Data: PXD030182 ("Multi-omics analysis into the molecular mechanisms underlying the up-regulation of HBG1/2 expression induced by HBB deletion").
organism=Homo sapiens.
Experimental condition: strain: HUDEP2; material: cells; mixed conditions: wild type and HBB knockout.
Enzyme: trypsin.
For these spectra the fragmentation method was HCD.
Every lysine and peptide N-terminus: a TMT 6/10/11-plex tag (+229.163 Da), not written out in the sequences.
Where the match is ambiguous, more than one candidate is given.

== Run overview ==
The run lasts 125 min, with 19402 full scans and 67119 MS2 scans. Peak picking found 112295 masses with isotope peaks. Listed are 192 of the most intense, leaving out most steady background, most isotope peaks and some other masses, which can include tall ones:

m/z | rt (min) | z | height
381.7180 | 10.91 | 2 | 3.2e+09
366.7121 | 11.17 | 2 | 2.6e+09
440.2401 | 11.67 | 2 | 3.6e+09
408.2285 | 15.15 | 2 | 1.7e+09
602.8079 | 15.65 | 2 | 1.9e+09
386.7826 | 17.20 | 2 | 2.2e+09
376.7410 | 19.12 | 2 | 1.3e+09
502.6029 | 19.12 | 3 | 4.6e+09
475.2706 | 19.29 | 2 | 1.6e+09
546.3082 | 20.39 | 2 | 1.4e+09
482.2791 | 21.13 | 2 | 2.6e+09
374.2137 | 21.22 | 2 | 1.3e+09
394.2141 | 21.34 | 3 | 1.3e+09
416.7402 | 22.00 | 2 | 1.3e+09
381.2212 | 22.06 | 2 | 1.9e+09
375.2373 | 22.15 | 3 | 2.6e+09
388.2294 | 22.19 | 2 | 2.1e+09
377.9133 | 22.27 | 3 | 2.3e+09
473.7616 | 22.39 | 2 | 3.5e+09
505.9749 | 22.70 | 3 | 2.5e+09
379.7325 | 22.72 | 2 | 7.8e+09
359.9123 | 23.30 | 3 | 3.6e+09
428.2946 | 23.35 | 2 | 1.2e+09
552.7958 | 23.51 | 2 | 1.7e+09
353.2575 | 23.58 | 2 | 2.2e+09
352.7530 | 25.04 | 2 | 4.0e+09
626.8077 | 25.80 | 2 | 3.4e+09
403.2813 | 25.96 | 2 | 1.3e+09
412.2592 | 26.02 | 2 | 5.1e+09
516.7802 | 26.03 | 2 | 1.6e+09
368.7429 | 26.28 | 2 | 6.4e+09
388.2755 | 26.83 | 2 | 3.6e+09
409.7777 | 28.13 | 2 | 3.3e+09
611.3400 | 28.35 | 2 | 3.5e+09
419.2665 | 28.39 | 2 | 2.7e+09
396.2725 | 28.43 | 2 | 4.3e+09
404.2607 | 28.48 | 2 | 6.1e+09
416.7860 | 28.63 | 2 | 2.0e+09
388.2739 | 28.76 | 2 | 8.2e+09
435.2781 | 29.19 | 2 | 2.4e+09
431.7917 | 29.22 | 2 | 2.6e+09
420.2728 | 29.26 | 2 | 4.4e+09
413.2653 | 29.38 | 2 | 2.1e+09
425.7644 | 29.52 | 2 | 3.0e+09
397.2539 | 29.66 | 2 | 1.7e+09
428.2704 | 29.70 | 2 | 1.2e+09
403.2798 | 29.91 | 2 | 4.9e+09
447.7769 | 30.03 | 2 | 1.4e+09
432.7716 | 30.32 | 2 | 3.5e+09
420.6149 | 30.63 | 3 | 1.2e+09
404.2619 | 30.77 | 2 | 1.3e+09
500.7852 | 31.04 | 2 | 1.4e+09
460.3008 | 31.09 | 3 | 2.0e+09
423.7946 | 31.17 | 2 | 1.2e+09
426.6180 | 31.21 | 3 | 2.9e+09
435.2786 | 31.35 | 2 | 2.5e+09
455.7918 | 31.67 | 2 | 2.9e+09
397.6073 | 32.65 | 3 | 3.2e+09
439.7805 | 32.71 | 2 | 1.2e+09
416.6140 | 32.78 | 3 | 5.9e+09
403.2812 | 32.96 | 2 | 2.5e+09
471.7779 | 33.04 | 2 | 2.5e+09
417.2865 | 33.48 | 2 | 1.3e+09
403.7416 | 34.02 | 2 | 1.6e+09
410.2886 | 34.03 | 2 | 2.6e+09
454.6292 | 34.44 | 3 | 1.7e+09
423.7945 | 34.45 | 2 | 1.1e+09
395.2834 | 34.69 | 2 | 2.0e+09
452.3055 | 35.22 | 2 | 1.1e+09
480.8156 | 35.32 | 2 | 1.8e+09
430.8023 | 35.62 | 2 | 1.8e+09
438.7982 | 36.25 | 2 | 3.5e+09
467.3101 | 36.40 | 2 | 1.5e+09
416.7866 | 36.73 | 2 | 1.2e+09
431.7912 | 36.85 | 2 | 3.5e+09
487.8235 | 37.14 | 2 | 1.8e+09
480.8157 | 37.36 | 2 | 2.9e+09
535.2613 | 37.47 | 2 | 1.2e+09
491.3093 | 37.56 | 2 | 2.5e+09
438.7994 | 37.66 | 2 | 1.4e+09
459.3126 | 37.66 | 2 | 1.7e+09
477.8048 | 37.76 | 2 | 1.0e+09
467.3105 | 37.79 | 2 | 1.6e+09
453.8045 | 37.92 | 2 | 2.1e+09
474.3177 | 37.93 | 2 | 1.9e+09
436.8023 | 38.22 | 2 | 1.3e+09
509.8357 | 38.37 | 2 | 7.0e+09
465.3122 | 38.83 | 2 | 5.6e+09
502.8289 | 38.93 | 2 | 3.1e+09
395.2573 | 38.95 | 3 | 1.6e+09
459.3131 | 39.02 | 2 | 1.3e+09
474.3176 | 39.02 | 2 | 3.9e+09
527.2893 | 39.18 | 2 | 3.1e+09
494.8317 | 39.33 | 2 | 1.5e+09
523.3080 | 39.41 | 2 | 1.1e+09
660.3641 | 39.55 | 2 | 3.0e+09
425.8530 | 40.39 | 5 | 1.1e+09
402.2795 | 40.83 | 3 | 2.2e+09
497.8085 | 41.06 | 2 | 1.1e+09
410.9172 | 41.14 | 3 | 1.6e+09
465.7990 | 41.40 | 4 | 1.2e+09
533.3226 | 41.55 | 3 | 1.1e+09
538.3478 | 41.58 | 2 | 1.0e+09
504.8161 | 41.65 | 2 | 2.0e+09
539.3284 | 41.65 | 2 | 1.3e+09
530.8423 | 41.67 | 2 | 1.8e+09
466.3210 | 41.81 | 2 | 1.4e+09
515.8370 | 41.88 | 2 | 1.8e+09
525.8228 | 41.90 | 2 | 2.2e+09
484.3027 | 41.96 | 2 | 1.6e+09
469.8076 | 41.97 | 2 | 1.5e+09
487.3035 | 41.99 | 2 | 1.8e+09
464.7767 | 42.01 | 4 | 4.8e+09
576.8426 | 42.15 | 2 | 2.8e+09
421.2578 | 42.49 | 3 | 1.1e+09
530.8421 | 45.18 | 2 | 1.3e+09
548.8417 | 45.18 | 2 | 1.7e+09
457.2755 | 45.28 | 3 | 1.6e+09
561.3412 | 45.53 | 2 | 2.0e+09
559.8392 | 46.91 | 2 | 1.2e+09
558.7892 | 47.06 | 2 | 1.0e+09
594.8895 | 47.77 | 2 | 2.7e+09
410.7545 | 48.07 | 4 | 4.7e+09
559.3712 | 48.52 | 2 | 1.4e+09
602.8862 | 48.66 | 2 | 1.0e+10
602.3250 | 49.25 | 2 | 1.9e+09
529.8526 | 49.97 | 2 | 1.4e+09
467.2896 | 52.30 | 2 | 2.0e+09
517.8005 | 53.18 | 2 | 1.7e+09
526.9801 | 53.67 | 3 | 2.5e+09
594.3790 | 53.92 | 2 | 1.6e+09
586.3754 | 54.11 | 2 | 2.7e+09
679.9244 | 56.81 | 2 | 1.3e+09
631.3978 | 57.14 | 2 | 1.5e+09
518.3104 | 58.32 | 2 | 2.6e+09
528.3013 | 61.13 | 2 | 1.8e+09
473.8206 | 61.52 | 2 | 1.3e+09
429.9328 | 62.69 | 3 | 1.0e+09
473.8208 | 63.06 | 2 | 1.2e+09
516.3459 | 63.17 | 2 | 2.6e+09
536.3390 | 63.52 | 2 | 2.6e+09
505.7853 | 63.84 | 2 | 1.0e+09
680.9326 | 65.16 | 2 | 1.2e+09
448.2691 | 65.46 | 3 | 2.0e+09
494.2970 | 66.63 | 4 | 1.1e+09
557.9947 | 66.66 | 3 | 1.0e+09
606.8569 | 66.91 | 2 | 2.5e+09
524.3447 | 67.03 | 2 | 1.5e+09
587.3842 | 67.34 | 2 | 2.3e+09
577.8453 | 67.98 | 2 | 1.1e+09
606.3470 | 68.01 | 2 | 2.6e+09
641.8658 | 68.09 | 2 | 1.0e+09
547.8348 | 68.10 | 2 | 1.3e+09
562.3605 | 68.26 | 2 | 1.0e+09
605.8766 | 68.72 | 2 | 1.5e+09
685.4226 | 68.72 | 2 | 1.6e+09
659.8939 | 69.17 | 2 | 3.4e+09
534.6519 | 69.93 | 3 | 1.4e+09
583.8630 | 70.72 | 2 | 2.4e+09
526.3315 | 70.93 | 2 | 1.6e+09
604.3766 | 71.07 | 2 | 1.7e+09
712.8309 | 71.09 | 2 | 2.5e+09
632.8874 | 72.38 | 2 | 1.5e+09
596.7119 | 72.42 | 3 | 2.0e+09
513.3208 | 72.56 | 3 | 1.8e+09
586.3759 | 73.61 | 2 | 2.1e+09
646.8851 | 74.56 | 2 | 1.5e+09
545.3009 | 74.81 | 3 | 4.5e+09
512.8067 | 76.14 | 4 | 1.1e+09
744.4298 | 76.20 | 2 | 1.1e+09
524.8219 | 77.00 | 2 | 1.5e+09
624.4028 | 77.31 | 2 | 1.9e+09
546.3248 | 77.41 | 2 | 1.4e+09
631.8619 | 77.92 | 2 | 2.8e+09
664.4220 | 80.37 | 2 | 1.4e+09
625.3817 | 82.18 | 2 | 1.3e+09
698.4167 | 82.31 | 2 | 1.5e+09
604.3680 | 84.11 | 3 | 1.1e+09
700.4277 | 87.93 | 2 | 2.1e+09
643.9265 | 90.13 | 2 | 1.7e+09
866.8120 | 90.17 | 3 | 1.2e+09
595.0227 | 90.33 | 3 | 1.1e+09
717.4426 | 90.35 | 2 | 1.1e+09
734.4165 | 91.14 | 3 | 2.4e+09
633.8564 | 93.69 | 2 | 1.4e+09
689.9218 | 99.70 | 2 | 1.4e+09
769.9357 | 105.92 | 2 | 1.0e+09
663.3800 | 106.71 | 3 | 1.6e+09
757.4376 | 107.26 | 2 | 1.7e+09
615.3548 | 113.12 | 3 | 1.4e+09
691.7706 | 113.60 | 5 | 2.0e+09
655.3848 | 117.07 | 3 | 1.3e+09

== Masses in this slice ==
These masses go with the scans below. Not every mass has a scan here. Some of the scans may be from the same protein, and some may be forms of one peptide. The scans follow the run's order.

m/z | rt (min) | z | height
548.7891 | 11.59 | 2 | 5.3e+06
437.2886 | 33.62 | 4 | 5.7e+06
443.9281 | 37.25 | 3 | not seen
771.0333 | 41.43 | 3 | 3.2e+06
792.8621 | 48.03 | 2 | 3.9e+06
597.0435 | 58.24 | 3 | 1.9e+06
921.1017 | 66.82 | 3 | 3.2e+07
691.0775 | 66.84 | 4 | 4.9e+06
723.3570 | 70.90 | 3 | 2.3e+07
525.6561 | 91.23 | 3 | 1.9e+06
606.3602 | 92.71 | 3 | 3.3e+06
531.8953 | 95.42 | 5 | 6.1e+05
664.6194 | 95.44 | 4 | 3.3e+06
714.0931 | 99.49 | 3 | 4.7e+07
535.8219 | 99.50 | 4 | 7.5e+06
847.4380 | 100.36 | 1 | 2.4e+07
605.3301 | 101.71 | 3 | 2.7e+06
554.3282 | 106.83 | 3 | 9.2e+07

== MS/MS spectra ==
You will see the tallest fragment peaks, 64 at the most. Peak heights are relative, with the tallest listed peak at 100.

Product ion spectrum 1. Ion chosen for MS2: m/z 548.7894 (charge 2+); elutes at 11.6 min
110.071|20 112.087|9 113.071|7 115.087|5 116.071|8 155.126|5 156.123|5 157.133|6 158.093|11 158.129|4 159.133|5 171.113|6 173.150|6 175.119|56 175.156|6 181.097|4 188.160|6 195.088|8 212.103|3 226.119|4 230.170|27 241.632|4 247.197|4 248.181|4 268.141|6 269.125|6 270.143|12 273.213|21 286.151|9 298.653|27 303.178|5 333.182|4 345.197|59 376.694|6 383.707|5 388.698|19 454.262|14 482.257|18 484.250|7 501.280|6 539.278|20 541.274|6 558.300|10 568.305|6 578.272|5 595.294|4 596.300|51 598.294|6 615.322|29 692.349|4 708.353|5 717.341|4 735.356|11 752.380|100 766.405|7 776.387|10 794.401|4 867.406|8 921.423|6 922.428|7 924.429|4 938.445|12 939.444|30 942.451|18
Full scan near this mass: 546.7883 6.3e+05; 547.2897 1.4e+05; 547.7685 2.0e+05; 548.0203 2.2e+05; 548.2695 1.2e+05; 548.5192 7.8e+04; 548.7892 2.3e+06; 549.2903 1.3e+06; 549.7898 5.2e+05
Peak annotations: 175.119: y1+ | 303.178: y2+ | 501.280: y4+ | 558.300: y5+ | 615.322: y6+ | 752.380: y7+ | 376.694: y7++ | 345.197: b1+ | 482.257: b2+ | 539.278: b3+ | 596.300: b4+ | 298.653: b4++ | 794.401: b6+ | 158.093: y1-NH3+ | 286.151: y2-NH3+ | 484.250: y4-NH3+ | 541.274: y5-NH3+ | 598.294: y6-NH3+ | 735.356: y7-NH3+ | 776.387: b6-H2O+ | 388.698: b6-H2O++ | 454.262: a2+ | 568.305: a4+ | 766.405: a6+ | 195.088: int. HG | 212.103: int. GGP | 110.071: H immonium | 112.087: R-NH3 immonium | 230.170: intact tag
Peptide: DHGGPTQR (high, 99%)

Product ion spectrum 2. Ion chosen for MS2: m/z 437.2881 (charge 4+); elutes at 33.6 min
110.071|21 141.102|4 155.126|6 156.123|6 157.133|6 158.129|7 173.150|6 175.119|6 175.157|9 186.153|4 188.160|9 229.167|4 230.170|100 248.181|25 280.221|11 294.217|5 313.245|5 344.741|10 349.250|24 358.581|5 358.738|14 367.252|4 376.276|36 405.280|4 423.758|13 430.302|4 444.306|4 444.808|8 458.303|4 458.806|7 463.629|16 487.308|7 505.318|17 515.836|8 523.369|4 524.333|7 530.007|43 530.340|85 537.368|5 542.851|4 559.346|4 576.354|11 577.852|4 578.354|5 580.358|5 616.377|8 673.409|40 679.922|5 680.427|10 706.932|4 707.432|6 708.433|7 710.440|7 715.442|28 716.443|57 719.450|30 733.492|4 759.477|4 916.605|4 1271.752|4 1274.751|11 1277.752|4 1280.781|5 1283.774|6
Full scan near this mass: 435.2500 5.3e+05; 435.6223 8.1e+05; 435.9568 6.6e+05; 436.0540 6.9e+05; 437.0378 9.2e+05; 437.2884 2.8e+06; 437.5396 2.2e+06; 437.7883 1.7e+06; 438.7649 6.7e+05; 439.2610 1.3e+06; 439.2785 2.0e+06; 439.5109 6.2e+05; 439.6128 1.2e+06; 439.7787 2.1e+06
Peak annotations: 376.276: y1+ | 505.318: y2+ | 576.354: y3+ | 673.409: y4+ | 515.836: y5++ | 580.358: y6++ | 294.217: b1++ | 358.738: b2++ | 537.368: b3++ | 358.581: b3+++ | 487.308: y2-H2O+ | 230.170: intact tag
Peptide: KEKPAEK (high, 99%)

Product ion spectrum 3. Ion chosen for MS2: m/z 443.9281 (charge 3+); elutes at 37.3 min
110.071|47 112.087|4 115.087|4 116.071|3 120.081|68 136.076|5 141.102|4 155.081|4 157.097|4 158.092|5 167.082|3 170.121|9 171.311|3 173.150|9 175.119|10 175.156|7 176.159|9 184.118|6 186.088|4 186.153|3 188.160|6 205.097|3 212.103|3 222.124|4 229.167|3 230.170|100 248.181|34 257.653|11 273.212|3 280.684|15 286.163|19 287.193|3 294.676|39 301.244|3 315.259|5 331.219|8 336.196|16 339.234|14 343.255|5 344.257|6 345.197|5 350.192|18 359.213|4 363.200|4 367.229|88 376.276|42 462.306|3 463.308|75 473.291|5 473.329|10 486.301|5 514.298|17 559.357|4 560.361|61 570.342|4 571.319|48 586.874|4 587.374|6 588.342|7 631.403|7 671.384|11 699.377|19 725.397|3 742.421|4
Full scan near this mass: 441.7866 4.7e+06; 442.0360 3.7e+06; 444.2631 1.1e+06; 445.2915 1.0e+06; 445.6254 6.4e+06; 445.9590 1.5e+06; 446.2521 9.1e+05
Peak annotations: 376.276: y1+ | 463.308: y2+ | 560.361: y3+ | 280.684: y3++ | 631.403: y4+ | 367.229: b1+ | 184.118: b1++ | 514.298: b2+ | 257.653: b2++ | 571.319: b3+ | 286.163: b3++ | 699.377: b4+ | 350.192: b4++ | 339.234: a1+ | 486.301: a2+ | 671.384: a4+ | 158.092: int. GQ-CO | 186.088: int. GQ | 205.097: int. FG | 110.071: H immonium | 120.081: F immonium | 230.170: intact tag
Peptide: HFGQAPSK (high, 99%)

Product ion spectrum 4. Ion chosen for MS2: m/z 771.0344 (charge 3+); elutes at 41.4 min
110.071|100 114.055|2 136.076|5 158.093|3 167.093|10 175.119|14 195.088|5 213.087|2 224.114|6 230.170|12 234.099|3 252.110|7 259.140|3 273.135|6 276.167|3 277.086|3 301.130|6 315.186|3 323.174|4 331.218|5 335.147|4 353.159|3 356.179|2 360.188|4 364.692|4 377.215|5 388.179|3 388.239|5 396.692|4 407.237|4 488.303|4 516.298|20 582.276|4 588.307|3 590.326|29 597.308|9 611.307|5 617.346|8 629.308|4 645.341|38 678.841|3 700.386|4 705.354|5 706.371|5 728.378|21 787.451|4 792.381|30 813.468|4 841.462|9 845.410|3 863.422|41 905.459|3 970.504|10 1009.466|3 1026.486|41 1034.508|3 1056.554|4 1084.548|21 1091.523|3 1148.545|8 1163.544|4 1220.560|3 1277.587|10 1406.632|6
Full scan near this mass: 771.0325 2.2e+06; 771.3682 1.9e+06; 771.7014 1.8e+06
Peak annotations: 175.119: y1+ | 276.167: y2+ | 377.215: y3+ | 590.326: y5+ | 705.354: y6+ | 396.692: y7++ | 863.422: y8+ | 1026.486: y9+ | 1163.544: y10+ | 582.276: y10++ | 1220.560: y11+ | 1277.587: y12+ | 1406.632: y13+ | 331.218: b1+ | 388.239: b2+ | 516.298: b3+ | 645.341: b4+ | 792.381: b5+ | 905.459: b6+ | 1034.508: b7+ | 1091.523: b8+ | 1148.545: b9+ | 158.093: y1-NH3+ | 259.140: y2-NH3+ | 360.188: y3-NH3+ | 388.179: y7-NH3++ | 845.410: y8-H2O+ | 1009.466: y9-NH3+ | 728.378: b5-CH4SO+ | 841.462: b6-CH4SO+ | 970.504: b7-CH4SO+ | 1084.548: b9-CH4SO+ | 488.303: a3+ | 617.346: a4+ | 167.093: int. GH-CO | 195.088: int. GH | 252.110: int. GGH | 273.135: int. HY-CO | 277.086: int. EM[Oxidation] | 301.130: int. HY | 110.071: H immonium | 136.076: Y immonium | 230.170: intact tag
Peptide: TGQEM[Oxidation]IEGGHYASDNVTTR (high, 99%)

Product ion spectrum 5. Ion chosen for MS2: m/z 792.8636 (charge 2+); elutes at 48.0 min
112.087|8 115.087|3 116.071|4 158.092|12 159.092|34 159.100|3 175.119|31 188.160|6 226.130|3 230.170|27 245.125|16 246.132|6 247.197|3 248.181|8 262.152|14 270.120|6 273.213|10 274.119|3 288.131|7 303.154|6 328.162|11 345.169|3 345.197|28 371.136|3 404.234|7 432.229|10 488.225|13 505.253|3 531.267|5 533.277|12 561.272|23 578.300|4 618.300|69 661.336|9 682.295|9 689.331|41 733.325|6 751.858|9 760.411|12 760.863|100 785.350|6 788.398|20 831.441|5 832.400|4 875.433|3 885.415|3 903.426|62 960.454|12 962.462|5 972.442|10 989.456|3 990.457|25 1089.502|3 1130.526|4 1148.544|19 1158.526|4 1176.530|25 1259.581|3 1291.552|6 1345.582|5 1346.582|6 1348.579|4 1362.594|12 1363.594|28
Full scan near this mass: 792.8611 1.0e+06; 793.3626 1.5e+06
Peak annotations: 175.119: y1+ | 262.152: y2+ | 682.295: y5+ | 345.197: b1+ | 432.229: b2+ | 561.272: b3+ | 689.331: b4+ | 788.398: b5+ | 903.426: b6+ | 990.457: b7+ | 1176.530: b8+ | 158.092: y1-NH3+ | 245.125: y2-NH3+ | 531.267: y4-CH4SO+ | 618.300: y5-CH4SO+ | 733.325: y6-CH4SO+ | 832.400: y7-CH4SO+ | 960.454: y8-CH4SO+ | 1089.502: y9-CH4SO+ | 885.415: b6-H2O+ | 972.442: b7-H2O+ | 1158.526: b8-H2O+ | 1259.581: b9-CH4SO+ | 404.234: a2+ | 533.277: a3+ | 661.336: a4+ | 875.433: a6+ | 962.462: a7+ | 1148.544: a8+ | 760.863: precursor-CH4SO++ | 274.119: int. SW | 112.087: R-NH3 immonium | 159.092: W immonium | 230.170: intact tag
Peptide: DSEQVDSWM[Oxidation]SR (high, 99%)

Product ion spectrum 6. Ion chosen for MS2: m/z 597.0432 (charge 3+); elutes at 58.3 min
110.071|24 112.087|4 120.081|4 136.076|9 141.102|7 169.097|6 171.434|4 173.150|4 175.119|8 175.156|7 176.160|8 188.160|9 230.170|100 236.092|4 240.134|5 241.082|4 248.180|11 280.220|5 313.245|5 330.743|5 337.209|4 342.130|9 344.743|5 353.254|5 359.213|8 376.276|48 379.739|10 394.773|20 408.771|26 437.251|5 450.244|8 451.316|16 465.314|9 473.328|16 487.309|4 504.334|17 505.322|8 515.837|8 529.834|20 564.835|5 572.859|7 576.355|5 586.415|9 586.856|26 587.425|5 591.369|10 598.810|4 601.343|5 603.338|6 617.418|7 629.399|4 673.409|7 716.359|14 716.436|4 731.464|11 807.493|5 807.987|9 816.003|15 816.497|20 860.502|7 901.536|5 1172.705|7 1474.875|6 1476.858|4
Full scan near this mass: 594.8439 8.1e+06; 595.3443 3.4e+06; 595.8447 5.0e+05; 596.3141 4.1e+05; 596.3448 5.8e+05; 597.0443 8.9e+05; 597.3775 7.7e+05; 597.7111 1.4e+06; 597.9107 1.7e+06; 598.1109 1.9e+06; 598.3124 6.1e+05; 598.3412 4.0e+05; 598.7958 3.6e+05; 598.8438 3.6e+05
Peak annotations: 376.276: y1+ | 504.334: y2+ | 617.418: y3+ | 731.464: y4+ | 860.502: y5+ | 587.425: b1+ | 344.743: b2++ | 408.771: b3++ | 465.314: b4++ | 529.834: b5++ | 1172.705: b6+ | 586.856: b6++ | 487.309: y2-NH3+ | 591.369: precursor-NH3+++ | 230.170: intact tag
Peptide: KTQLENIQK (high, 99%)

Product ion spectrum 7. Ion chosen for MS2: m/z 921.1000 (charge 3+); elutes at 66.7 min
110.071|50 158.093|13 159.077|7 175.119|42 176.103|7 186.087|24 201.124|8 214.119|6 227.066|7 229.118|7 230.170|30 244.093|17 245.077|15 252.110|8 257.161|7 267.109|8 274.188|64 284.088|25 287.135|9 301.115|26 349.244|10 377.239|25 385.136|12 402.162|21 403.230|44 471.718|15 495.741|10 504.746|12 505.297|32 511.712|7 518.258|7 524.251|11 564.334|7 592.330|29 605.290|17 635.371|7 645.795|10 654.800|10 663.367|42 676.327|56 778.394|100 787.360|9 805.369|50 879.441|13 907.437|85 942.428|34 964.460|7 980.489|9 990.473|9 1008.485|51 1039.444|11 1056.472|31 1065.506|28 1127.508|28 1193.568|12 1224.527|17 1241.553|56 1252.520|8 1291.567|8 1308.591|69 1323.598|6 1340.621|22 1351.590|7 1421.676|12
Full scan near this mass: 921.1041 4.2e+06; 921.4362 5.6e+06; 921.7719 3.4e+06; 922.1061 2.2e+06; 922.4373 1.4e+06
Peak annotations: 175.119: y1+ | 274.188: y2+ | 403.230: y3+ | 518.258: y4+ | 605.290: y5+ | 676.327: y6+ | 805.369: y7+ | 942.428: y8+ | 471.718: y8++ | 1056.472: y9+ | 1127.508: y10+ | 1241.553: y11+ | 1340.621: y12+ | 377.239: b1+ | 505.297: b2+ | 592.330: b3+ | 663.367: b4+ | 778.394: b5+ | 907.437: b6+ | 1008.485: b7+ | 1065.506: b8+ | 1193.568: b9+ | 1308.591: b10+ | 1421.676: b11+ | 158.093: y1-NH3+ | 257.161: y2-NH3+ | 787.360: y7-H2O+ | 1039.444: y9-NH3+ | 1224.527: y11-NH3+ | 1323.598: y12-NH3+ | 990.473: b7-H2O+ | 1291.567: b10-NH3+ | 349.244: a1+ | 564.334: a3+ | 635.371: a4+ | 879.441: a6+ | 980.489: a7+ | 159.077: int. SA | 186.087: int. GQ | 201.124: int. DL-CO | 214.119: int. VN | 227.066: int. DE-H2O | 229.118: int. DL | 244.093: int. QD | 245.077: int. DE | 252.110: int. NH | 267.109: int. HE | 287.135: int. QSA | 301.115: int. GQD | 402.162: int. QSAD | 110.071: H immonium | 230.170: intact tag
Peptide: FQSADETGQDLVNANHEASDEVR (high, 99%)

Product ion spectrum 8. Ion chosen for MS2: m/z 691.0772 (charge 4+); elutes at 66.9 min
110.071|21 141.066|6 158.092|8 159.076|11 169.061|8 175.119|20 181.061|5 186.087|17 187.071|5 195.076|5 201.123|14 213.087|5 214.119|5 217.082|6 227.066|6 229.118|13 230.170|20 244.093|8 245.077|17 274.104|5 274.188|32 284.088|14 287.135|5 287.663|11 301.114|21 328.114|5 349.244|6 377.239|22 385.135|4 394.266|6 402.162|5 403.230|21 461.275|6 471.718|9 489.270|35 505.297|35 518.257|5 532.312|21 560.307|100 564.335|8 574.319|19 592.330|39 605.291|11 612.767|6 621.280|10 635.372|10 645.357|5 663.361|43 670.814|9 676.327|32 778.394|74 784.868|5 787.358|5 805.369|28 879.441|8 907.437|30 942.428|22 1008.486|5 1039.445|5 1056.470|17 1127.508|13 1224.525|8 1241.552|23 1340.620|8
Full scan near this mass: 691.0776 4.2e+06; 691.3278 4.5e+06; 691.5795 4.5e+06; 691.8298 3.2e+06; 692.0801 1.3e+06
Same neutral mass as scan 7, at another charge and at about the same time. Shared peaks include scan 7's y6+, y7+, y8+, y8++, y9+, y10+, y11+ and y12+.
Peak annotations: 175.119: y1+ | 274.188: y2+ | 403.230: y3+ | 518.257: y4+ | 605.291: y5+ | 676.327: y6+ | 805.369: y7+ | 942.428: y8+ | 471.718: y8++ | 1056.470: y9+ | 1127.508: y10+ | 1241.552: y11+ | 621.280: y11++ | 1340.620: y12+ | 670.814: y12++ | 784.868: y14++ | 377.239: b1+ | 505.297: b2+ | 592.330: b3+ | 663.361: b4+ | 778.394: b5+ | 907.437: b6+ | 1008.486: b7+ | 158.092: y1-NH3+ | 787.358: y7-H2O+ | 1039.445: y9-NH3+ | 1224.525: y11-NH3+ | 612.767: y11-NH3++ | 574.319: b3-H2O+ | 645.357: b4-H2O+ | 349.244: a1+ | 564.335: a3+ | 635.372: a4+ | 879.441: a6+ | 141.066: int. SA-H2O | 159.076: int. SA | 186.087: int. GQ | 187.071: int. AD | 201.123: int. DL-CO | 214.119: int. VN | 217.082: int. DE-CO | 227.066: int. DE-H2O | 229.118: int. DL | 244.093: int. QD | 245.077: int. DE | 274.104: int. SAD | 287.135: int. QSA | 301.114: int. GQD | 402.162: int. QSAD | 110.071: H immonium | 230.170: intact tag
Peptide: FQSADETGQDLVNANHEASDEVR (high, 99%)

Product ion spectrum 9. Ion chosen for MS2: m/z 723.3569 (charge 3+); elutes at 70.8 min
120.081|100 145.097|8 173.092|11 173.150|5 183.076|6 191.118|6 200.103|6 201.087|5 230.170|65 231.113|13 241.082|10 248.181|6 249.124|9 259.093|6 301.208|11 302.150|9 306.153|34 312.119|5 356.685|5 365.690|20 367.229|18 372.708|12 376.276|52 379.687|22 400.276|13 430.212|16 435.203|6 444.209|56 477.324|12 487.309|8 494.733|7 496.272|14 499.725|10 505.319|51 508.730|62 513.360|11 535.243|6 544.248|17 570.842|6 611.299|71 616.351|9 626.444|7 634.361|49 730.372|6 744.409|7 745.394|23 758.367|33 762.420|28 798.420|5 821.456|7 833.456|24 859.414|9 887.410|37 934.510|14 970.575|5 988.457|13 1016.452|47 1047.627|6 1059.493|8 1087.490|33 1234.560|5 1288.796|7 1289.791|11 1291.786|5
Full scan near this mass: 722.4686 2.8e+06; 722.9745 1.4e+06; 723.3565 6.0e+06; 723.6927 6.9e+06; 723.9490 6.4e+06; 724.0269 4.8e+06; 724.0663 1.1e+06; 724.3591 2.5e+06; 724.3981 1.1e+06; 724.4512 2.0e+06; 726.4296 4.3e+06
Peak annotations: 376.276: y1+ | 505.319: y2+ | 634.361: y3+ | 762.420: y4+ | 833.456: y5+ | 934.510: y6+ | 367.229: b1+ | 496.272: b2+ | 611.299: b3+ | 306.153: b3++ | 758.367: b4+ | 379.687: b4++ | 887.410: b5+ | 444.209: b5++ | 1016.452: b6+ | 508.730: b6++ | 1087.490: b7+ | 544.248: b7++ | 1234.560: b8+ | 487.309: y2-H2O+ | 616.351: y3-H2O+ | 744.409: y4-H2O+ | 745.394: y4-NH3+ | 372.708: y4-H2O++ | 435.203: b5-H2O++ | 499.725: b6-H2O++ | 535.243: b7-H2O++ | 730.372: a4+ | 859.414: a5+ | 988.457: a6+ | 1059.493: a7+ | 145.097: int. TA-CO | 173.092: int. TA | 183.076: int. EA-H2O | 200.103: int. AQ | 201.087: int. EA | 231.113: int. FT-H2O | 241.082: int. EE-H2O | 249.124: int. FT | 259.093: int. EE | 120.081: F immonium | 230.170: intact tag
Peptide: HEDFEEAFTAQEEK (high, 99%)
Probable co-eluting peptide: AVLLTQDTK (2+, m/z 723.95): 400.276: b2+ | 477.324: y2+ | 513.360: b3+ | 626.444: b4+ | 821.456: y5+ | 970.575: b7+ | 1047.627: y7+

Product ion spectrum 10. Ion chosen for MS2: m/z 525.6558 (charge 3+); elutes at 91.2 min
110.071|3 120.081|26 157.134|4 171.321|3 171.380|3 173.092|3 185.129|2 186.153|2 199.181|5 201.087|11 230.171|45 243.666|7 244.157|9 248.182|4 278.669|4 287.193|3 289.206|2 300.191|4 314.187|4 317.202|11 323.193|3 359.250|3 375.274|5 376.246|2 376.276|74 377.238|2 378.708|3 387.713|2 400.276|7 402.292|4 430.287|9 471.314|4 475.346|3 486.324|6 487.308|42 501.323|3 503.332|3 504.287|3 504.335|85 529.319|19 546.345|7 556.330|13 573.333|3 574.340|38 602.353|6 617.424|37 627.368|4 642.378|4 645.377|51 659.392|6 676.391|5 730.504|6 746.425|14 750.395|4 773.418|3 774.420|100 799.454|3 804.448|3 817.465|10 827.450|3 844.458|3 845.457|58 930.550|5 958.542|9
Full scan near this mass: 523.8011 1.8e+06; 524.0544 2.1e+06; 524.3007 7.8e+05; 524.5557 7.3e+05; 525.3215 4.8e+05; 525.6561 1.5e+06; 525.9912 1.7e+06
Peak annotations: 376.276: y1+ | 504.335: y2+ | 617.424: y3+ | 730.504: y4+ | 317.202: b1+ | 430.287: b2+ | 487.308: b3+ | 574.340: b4+ | 645.377: b5+ | 774.420: b6+ | 845.457: b7+ | 958.542: b8+ | 359.250: y1-NH3+ | 486.324: y2-H2O+ | 244.157: y2-NH3++ | 556.330: b4-H2O+ | 627.368: b5-H2O+ | 827.450: b7-H2O+ | 289.206: a1+ | 402.292: a2+ | 546.345: a4+ | 746.425: a6+ | 817.465: a7+ | 930.550: a8+ | 157.134: int. AL-CO | 173.092: int. AE-CO | 185.129: int. AL | 201.087: int. AE | 230.171: intact tag
Peptide: SLGSAEALLQK (high, 99%)

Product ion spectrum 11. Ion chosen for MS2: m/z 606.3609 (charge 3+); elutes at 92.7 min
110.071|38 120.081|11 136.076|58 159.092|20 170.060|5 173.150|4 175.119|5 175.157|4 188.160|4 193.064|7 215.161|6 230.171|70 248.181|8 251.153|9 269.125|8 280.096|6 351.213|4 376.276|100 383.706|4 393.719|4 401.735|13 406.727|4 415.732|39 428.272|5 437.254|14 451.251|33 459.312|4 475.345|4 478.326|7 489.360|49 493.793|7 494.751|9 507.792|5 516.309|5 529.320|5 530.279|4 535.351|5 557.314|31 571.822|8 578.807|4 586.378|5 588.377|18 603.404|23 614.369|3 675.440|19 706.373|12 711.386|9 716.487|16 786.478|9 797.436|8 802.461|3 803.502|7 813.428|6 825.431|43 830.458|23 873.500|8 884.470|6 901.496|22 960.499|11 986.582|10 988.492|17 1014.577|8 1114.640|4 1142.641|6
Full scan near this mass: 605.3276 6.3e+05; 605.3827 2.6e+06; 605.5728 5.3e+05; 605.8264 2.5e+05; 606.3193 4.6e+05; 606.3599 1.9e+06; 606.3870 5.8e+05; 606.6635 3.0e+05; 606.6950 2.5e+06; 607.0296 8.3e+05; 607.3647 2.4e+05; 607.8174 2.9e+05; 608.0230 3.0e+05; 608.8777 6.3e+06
Peak annotations: 376.276: y1+ | 489.360: y2+ | 675.440: y3+ | 803.502: y4+ | 251.153: b2++ | 351.213: b4++ | 830.458: b5+ | 415.732: b5++ | 901.496: b6+ | 451.251: b6++ | 1014.577: b7+ | 507.792: b7++ | 1142.641: b8+ | 571.822: b8++ | 786.478: y4-NH3+ | 813.428: b5-NH3+ | 406.727: b5-H2O++ | 884.470: b6-NH3+ | 802.461: a5+ | 873.500: a6+ | 986.582: a7+ | 1114.640: a8+ | 159.092: W immonium | 230.171: intact tag
Peptide: RDVTEAIQWIK (high, 99%)

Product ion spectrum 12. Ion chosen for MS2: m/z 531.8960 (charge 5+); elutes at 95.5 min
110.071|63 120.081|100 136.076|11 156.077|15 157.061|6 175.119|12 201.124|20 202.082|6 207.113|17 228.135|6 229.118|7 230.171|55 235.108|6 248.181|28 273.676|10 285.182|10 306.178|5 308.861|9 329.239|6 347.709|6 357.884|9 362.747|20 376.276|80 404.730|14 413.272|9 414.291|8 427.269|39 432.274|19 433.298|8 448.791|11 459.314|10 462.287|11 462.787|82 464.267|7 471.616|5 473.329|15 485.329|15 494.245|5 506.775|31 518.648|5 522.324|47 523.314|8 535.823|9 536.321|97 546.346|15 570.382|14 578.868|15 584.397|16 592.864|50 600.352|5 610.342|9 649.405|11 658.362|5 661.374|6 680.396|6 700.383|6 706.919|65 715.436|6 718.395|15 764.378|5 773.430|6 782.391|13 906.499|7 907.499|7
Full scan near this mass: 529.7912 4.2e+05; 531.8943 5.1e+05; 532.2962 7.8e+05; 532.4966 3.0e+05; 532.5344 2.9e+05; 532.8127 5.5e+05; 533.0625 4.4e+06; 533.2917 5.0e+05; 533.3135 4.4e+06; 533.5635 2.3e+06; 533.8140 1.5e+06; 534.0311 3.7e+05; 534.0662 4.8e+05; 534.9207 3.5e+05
Peak annotations: 376.276: y1+ | 523.314: y2+ | 610.342: y3+ | 782.391: y5+ | 362.747: b2++ | 427.269: b3++ | 285.182: b3+++ | 462.787: b4++ | 308.861: b4+++ | 536.321: b5++ | 357.884: b5+++ | 592.864: b6++ | 649.405: b7++ | 706.919: b8++ | 471.616: b8+++ | 459.314: y2-CH4SO+ | 546.346: y3-CH4SO+ | 661.374: y4-CH4SO+ | 718.395: y5-CH4SO+ | 764.378: y5-H2O+ | 201.124: int. LD-CO | 202.082: int. NS | 207.113: int. SF-CO | 228.135: int. LN | 229.118: int. LD | 235.108: int. SF | 110.071: H immonium | 120.081: F immonium | 230.171: intact tag
Peptide: KHEAFLLDLNSFGDSM[Oxidation]K (high, 99%)

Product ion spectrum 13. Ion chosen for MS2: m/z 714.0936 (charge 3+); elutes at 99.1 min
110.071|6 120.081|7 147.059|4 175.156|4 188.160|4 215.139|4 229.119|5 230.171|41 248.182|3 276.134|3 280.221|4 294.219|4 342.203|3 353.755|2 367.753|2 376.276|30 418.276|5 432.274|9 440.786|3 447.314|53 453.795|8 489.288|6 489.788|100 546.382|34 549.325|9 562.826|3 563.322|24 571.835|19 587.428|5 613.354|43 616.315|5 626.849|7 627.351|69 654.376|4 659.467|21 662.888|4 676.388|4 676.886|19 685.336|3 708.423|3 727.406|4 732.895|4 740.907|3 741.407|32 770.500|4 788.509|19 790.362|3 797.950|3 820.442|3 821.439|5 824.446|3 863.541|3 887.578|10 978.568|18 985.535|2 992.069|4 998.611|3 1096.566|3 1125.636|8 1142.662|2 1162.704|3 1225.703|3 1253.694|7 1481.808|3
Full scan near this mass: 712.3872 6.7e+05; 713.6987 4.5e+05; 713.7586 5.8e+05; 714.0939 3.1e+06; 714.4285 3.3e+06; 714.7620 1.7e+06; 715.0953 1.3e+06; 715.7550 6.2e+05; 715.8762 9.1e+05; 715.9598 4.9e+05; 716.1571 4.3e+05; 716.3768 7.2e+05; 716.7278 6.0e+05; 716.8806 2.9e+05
Peak annotations: 376.276: y1+ | 447.314: y2+ | 546.382: y3+ | 659.467: y4+ | 788.509: y5+ | 887.578: y6+ | 1162.704: y8+ | 587.428: b1+ | 294.219: b1++ | 367.753: b2++ | 863.541: b3+ | 432.274: b3++ | 978.568: b4+ | 489.788: b4++ | 1125.636: b5+ | 563.322: b5++ | 1253.694: b6+ | 627.351: b6++ | 676.886: b7++ | 1481.808: b8+ | 741.407: b8++ | 797.950: b9++ | 770.500: y5-H2O+ | 998.611: y7-NH3+ | 732.895: b8-NH3++ | 1225.703: a6+ | 708.423: precursor-NH3+++ | 229.119: int. VE | 276.134: int. FQ | 342.203: int. VEL | 120.081: F immonium | 230.171: intact tag
Peptide: KFEDFQVELVAK (high, 99%)

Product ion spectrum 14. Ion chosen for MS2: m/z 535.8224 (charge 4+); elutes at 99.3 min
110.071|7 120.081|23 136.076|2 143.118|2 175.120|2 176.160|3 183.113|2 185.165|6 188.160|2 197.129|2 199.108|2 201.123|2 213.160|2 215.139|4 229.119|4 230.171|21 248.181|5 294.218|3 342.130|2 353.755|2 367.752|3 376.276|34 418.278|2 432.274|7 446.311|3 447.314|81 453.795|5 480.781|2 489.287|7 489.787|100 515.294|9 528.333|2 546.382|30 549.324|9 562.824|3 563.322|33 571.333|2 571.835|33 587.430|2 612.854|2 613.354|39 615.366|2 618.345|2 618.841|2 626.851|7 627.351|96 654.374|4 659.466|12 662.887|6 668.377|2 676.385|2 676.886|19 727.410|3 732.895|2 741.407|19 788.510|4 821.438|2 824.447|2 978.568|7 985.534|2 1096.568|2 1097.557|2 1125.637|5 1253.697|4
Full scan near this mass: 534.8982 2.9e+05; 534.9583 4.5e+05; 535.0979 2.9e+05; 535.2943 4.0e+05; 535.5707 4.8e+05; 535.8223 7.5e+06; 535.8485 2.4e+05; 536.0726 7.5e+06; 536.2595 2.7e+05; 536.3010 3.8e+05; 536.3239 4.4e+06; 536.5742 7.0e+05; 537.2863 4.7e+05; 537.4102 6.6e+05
The same neutral mass as scan 13, at another charge and at about the same time. Recurring here: scan 13's b6++, b7++, b8++, y1+, y2+, y3+, y4+ and y5+.
Peak annotations: 376.276: y1+ | 447.314: y2+ | 546.382: y3+ | 659.466: y4+ | 788.510: y5+ | 587.430: b1+ | 294.218: b1++ | 367.752: b2++ | 432.274: b3++ | 978.568: b4+ | 489.787: b4++ | 1125.637: b5+ | 563.322: b5++ | 1253.697: b6+ | 627.351: b6++ | 676.886: b7++ | 741.407: b8++ | 480.781: b4-H2O++ | 618.345: b6-H2O++ | 618.841: b6-NH3++ | 668.377: b7-NH3++ | 732.895: b8-NH3++ | 185.165: int. LV-CO | 201.123: int. VE-CO | 213.160: int. LV | 229.119: int. VE | 120.081: F immonium | 230.171: intact tag
Peptide: KFEDFQVELVAK (high, 99%)

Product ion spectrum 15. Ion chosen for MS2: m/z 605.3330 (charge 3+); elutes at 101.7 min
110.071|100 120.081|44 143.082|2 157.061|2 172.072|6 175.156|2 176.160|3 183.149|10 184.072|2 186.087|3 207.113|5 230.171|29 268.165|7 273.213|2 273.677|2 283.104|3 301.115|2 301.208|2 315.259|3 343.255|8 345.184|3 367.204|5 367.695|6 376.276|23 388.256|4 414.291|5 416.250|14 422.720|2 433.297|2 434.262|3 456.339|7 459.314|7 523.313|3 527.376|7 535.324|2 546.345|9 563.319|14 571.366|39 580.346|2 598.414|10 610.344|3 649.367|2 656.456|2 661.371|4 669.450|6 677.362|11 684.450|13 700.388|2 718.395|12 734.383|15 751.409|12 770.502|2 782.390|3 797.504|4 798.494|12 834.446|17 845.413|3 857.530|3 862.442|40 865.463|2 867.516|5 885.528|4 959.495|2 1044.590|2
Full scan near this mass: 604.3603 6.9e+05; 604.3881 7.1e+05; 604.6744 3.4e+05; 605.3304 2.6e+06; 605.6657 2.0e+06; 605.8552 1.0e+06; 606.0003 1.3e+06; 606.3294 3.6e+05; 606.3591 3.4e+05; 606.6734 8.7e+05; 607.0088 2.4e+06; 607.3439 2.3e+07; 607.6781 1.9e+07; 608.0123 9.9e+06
Against scan 12, the neutral mass is about 841.47 Da lighter. Recurring here: that scan's y1+, y2+, y3+ and y5+.
Peak annotations: 376.276: y1+ | 523.313: y2+ | 610.344: y3+ | 782.390: y5+ | 343.255: b1+ | 456.339: b2+ | 571.366: b3+ | 684.450: b4+ | 798.494: b5+ | 885.528: b6+ | 459.314: y2-CH4SO+ | 546.345: y3-CH4SO+ | 661.371: y4-CH4SO+ | 718.395: y5-CH4SO+ | 865.463: y6-CH4SO+ | 867.516: b6-H2O+ | 315.259: a1+ | 656.456: a4+ | 770.502: a5+ | 857.530: a6+ | 120.081: F immonium | 230.171: intact tag
Peptide: LLDLNSFGDSM[Oxidation]K (high, 99%)

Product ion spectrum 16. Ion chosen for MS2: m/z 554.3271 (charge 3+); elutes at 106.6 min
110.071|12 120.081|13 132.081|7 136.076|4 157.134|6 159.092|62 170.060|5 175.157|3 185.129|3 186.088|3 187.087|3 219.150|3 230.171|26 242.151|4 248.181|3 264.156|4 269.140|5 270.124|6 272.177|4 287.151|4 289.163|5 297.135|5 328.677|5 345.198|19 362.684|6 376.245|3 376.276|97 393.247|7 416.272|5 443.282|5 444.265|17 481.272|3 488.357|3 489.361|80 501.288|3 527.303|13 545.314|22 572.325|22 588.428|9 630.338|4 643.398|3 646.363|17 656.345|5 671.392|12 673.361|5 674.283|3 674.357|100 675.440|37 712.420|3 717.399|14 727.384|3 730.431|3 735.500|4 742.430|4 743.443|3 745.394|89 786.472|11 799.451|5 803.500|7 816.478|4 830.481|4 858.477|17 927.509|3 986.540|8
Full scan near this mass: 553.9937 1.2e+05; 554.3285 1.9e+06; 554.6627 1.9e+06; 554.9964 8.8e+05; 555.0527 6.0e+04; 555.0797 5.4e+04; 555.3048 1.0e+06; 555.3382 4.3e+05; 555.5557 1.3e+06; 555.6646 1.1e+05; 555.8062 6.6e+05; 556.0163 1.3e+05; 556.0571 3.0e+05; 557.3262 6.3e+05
Compared with scan 11, the neutral mass is about 156.10 Da lighter. The peaks in common include that scan's y1+, y2+, y3+ and y4+. Moved by the same mass: that scan's b5+ to 674.357 (b4+ here), b6+ to 745.394 (b5+ here), b7+ to 858.477 (b6+ here), b8+ to 986.540 (b7+ here).
Peak annotations: 376.276: y1+ | 489.361: y2+ | 675.440: y3+ | 803.500: y4+ | 345.198: b1+ | 444.265: b2+ | 545.314: b3+ | 674.357: b4+ | 745.394: b5+ | 858.477: b6+ | 986.540: b7+ | 786.472: y4-NH3+ | 527.303: b3-H2O+ | 656.345: b4-H2O+ | 727.384: b5-H2O+ | 416.272: a2+ | 646.363: a4+ | 717.399: a5+ | 830.481: a6+ | 157.134: int. AI-CO | 185.129: int. AI | 242.151: int. IQ | 159.092: W immonium | 230.171: intact tag
Peptide: DVTEAIQWIK (high, 99%)

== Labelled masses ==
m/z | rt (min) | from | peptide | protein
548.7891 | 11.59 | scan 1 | DHGGPTQR | RPRD2
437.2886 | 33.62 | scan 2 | KEKPAEK | RPRD2 (or a close relative)
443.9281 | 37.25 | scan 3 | HFGQAPSK | RPRD2
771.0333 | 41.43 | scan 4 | TGQEM[Oxidation]IEGGHYASDNVTTR | SPTA1
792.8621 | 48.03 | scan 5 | DSEQVDSWM[Oxidation]SR | SPTA1
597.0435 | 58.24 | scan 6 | KTQLENIQK | SPTA1
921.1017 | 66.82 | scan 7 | FQSADETGQDLVNANHEASDEVR | SPTA1
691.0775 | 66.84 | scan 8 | FQSADETGQDLVNANHEASDEVR | SPTA1
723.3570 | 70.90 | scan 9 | HEDFEEAFTAQEEK | SPTA1
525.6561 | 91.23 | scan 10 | SLGSAEALLQK | SPTA1
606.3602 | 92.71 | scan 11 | RDVTEAIQWIK | SPTA1
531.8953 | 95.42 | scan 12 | KHEAFLLDLNSFGDSM[Oxidation]K | SPTA1
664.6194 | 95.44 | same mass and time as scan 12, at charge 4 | KHEAFLLDLNSFGDSM[Oxidation]K | SPTA1
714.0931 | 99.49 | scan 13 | KFEDFQVELVAK | SPTA1
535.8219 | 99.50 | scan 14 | KFEDFQVELVAK | SPTA1
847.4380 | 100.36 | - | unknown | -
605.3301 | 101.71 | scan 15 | LLDLNSFGDSM[Oxidation]K | SPTA1
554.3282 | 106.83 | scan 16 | DVTEAIQWIK | SPTA1

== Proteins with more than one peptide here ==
- Scans 1, 2 and 3: 3 peptides of Regulation of nuclear pre-mRNA domain-containing protein 2 (RPRD2, Q5VT52). These scans cover residues 389-395, 1025-1032 and 1348-1355 of its 1461 residues. 1 of the peptides could also come from a close relative.
- Scans 4, 5, 6, 7, 8, 9, 10, 11, 12, 13, 14, 15 and 16: 11 peptides of Spectrin alpha chain, erythrocytic 1 (SPTA1, P02549). These scans cover residues 199-210, 271-281, 426-448, 484-494, 507-531, 634-661 and 940-956 of its 2419 residues.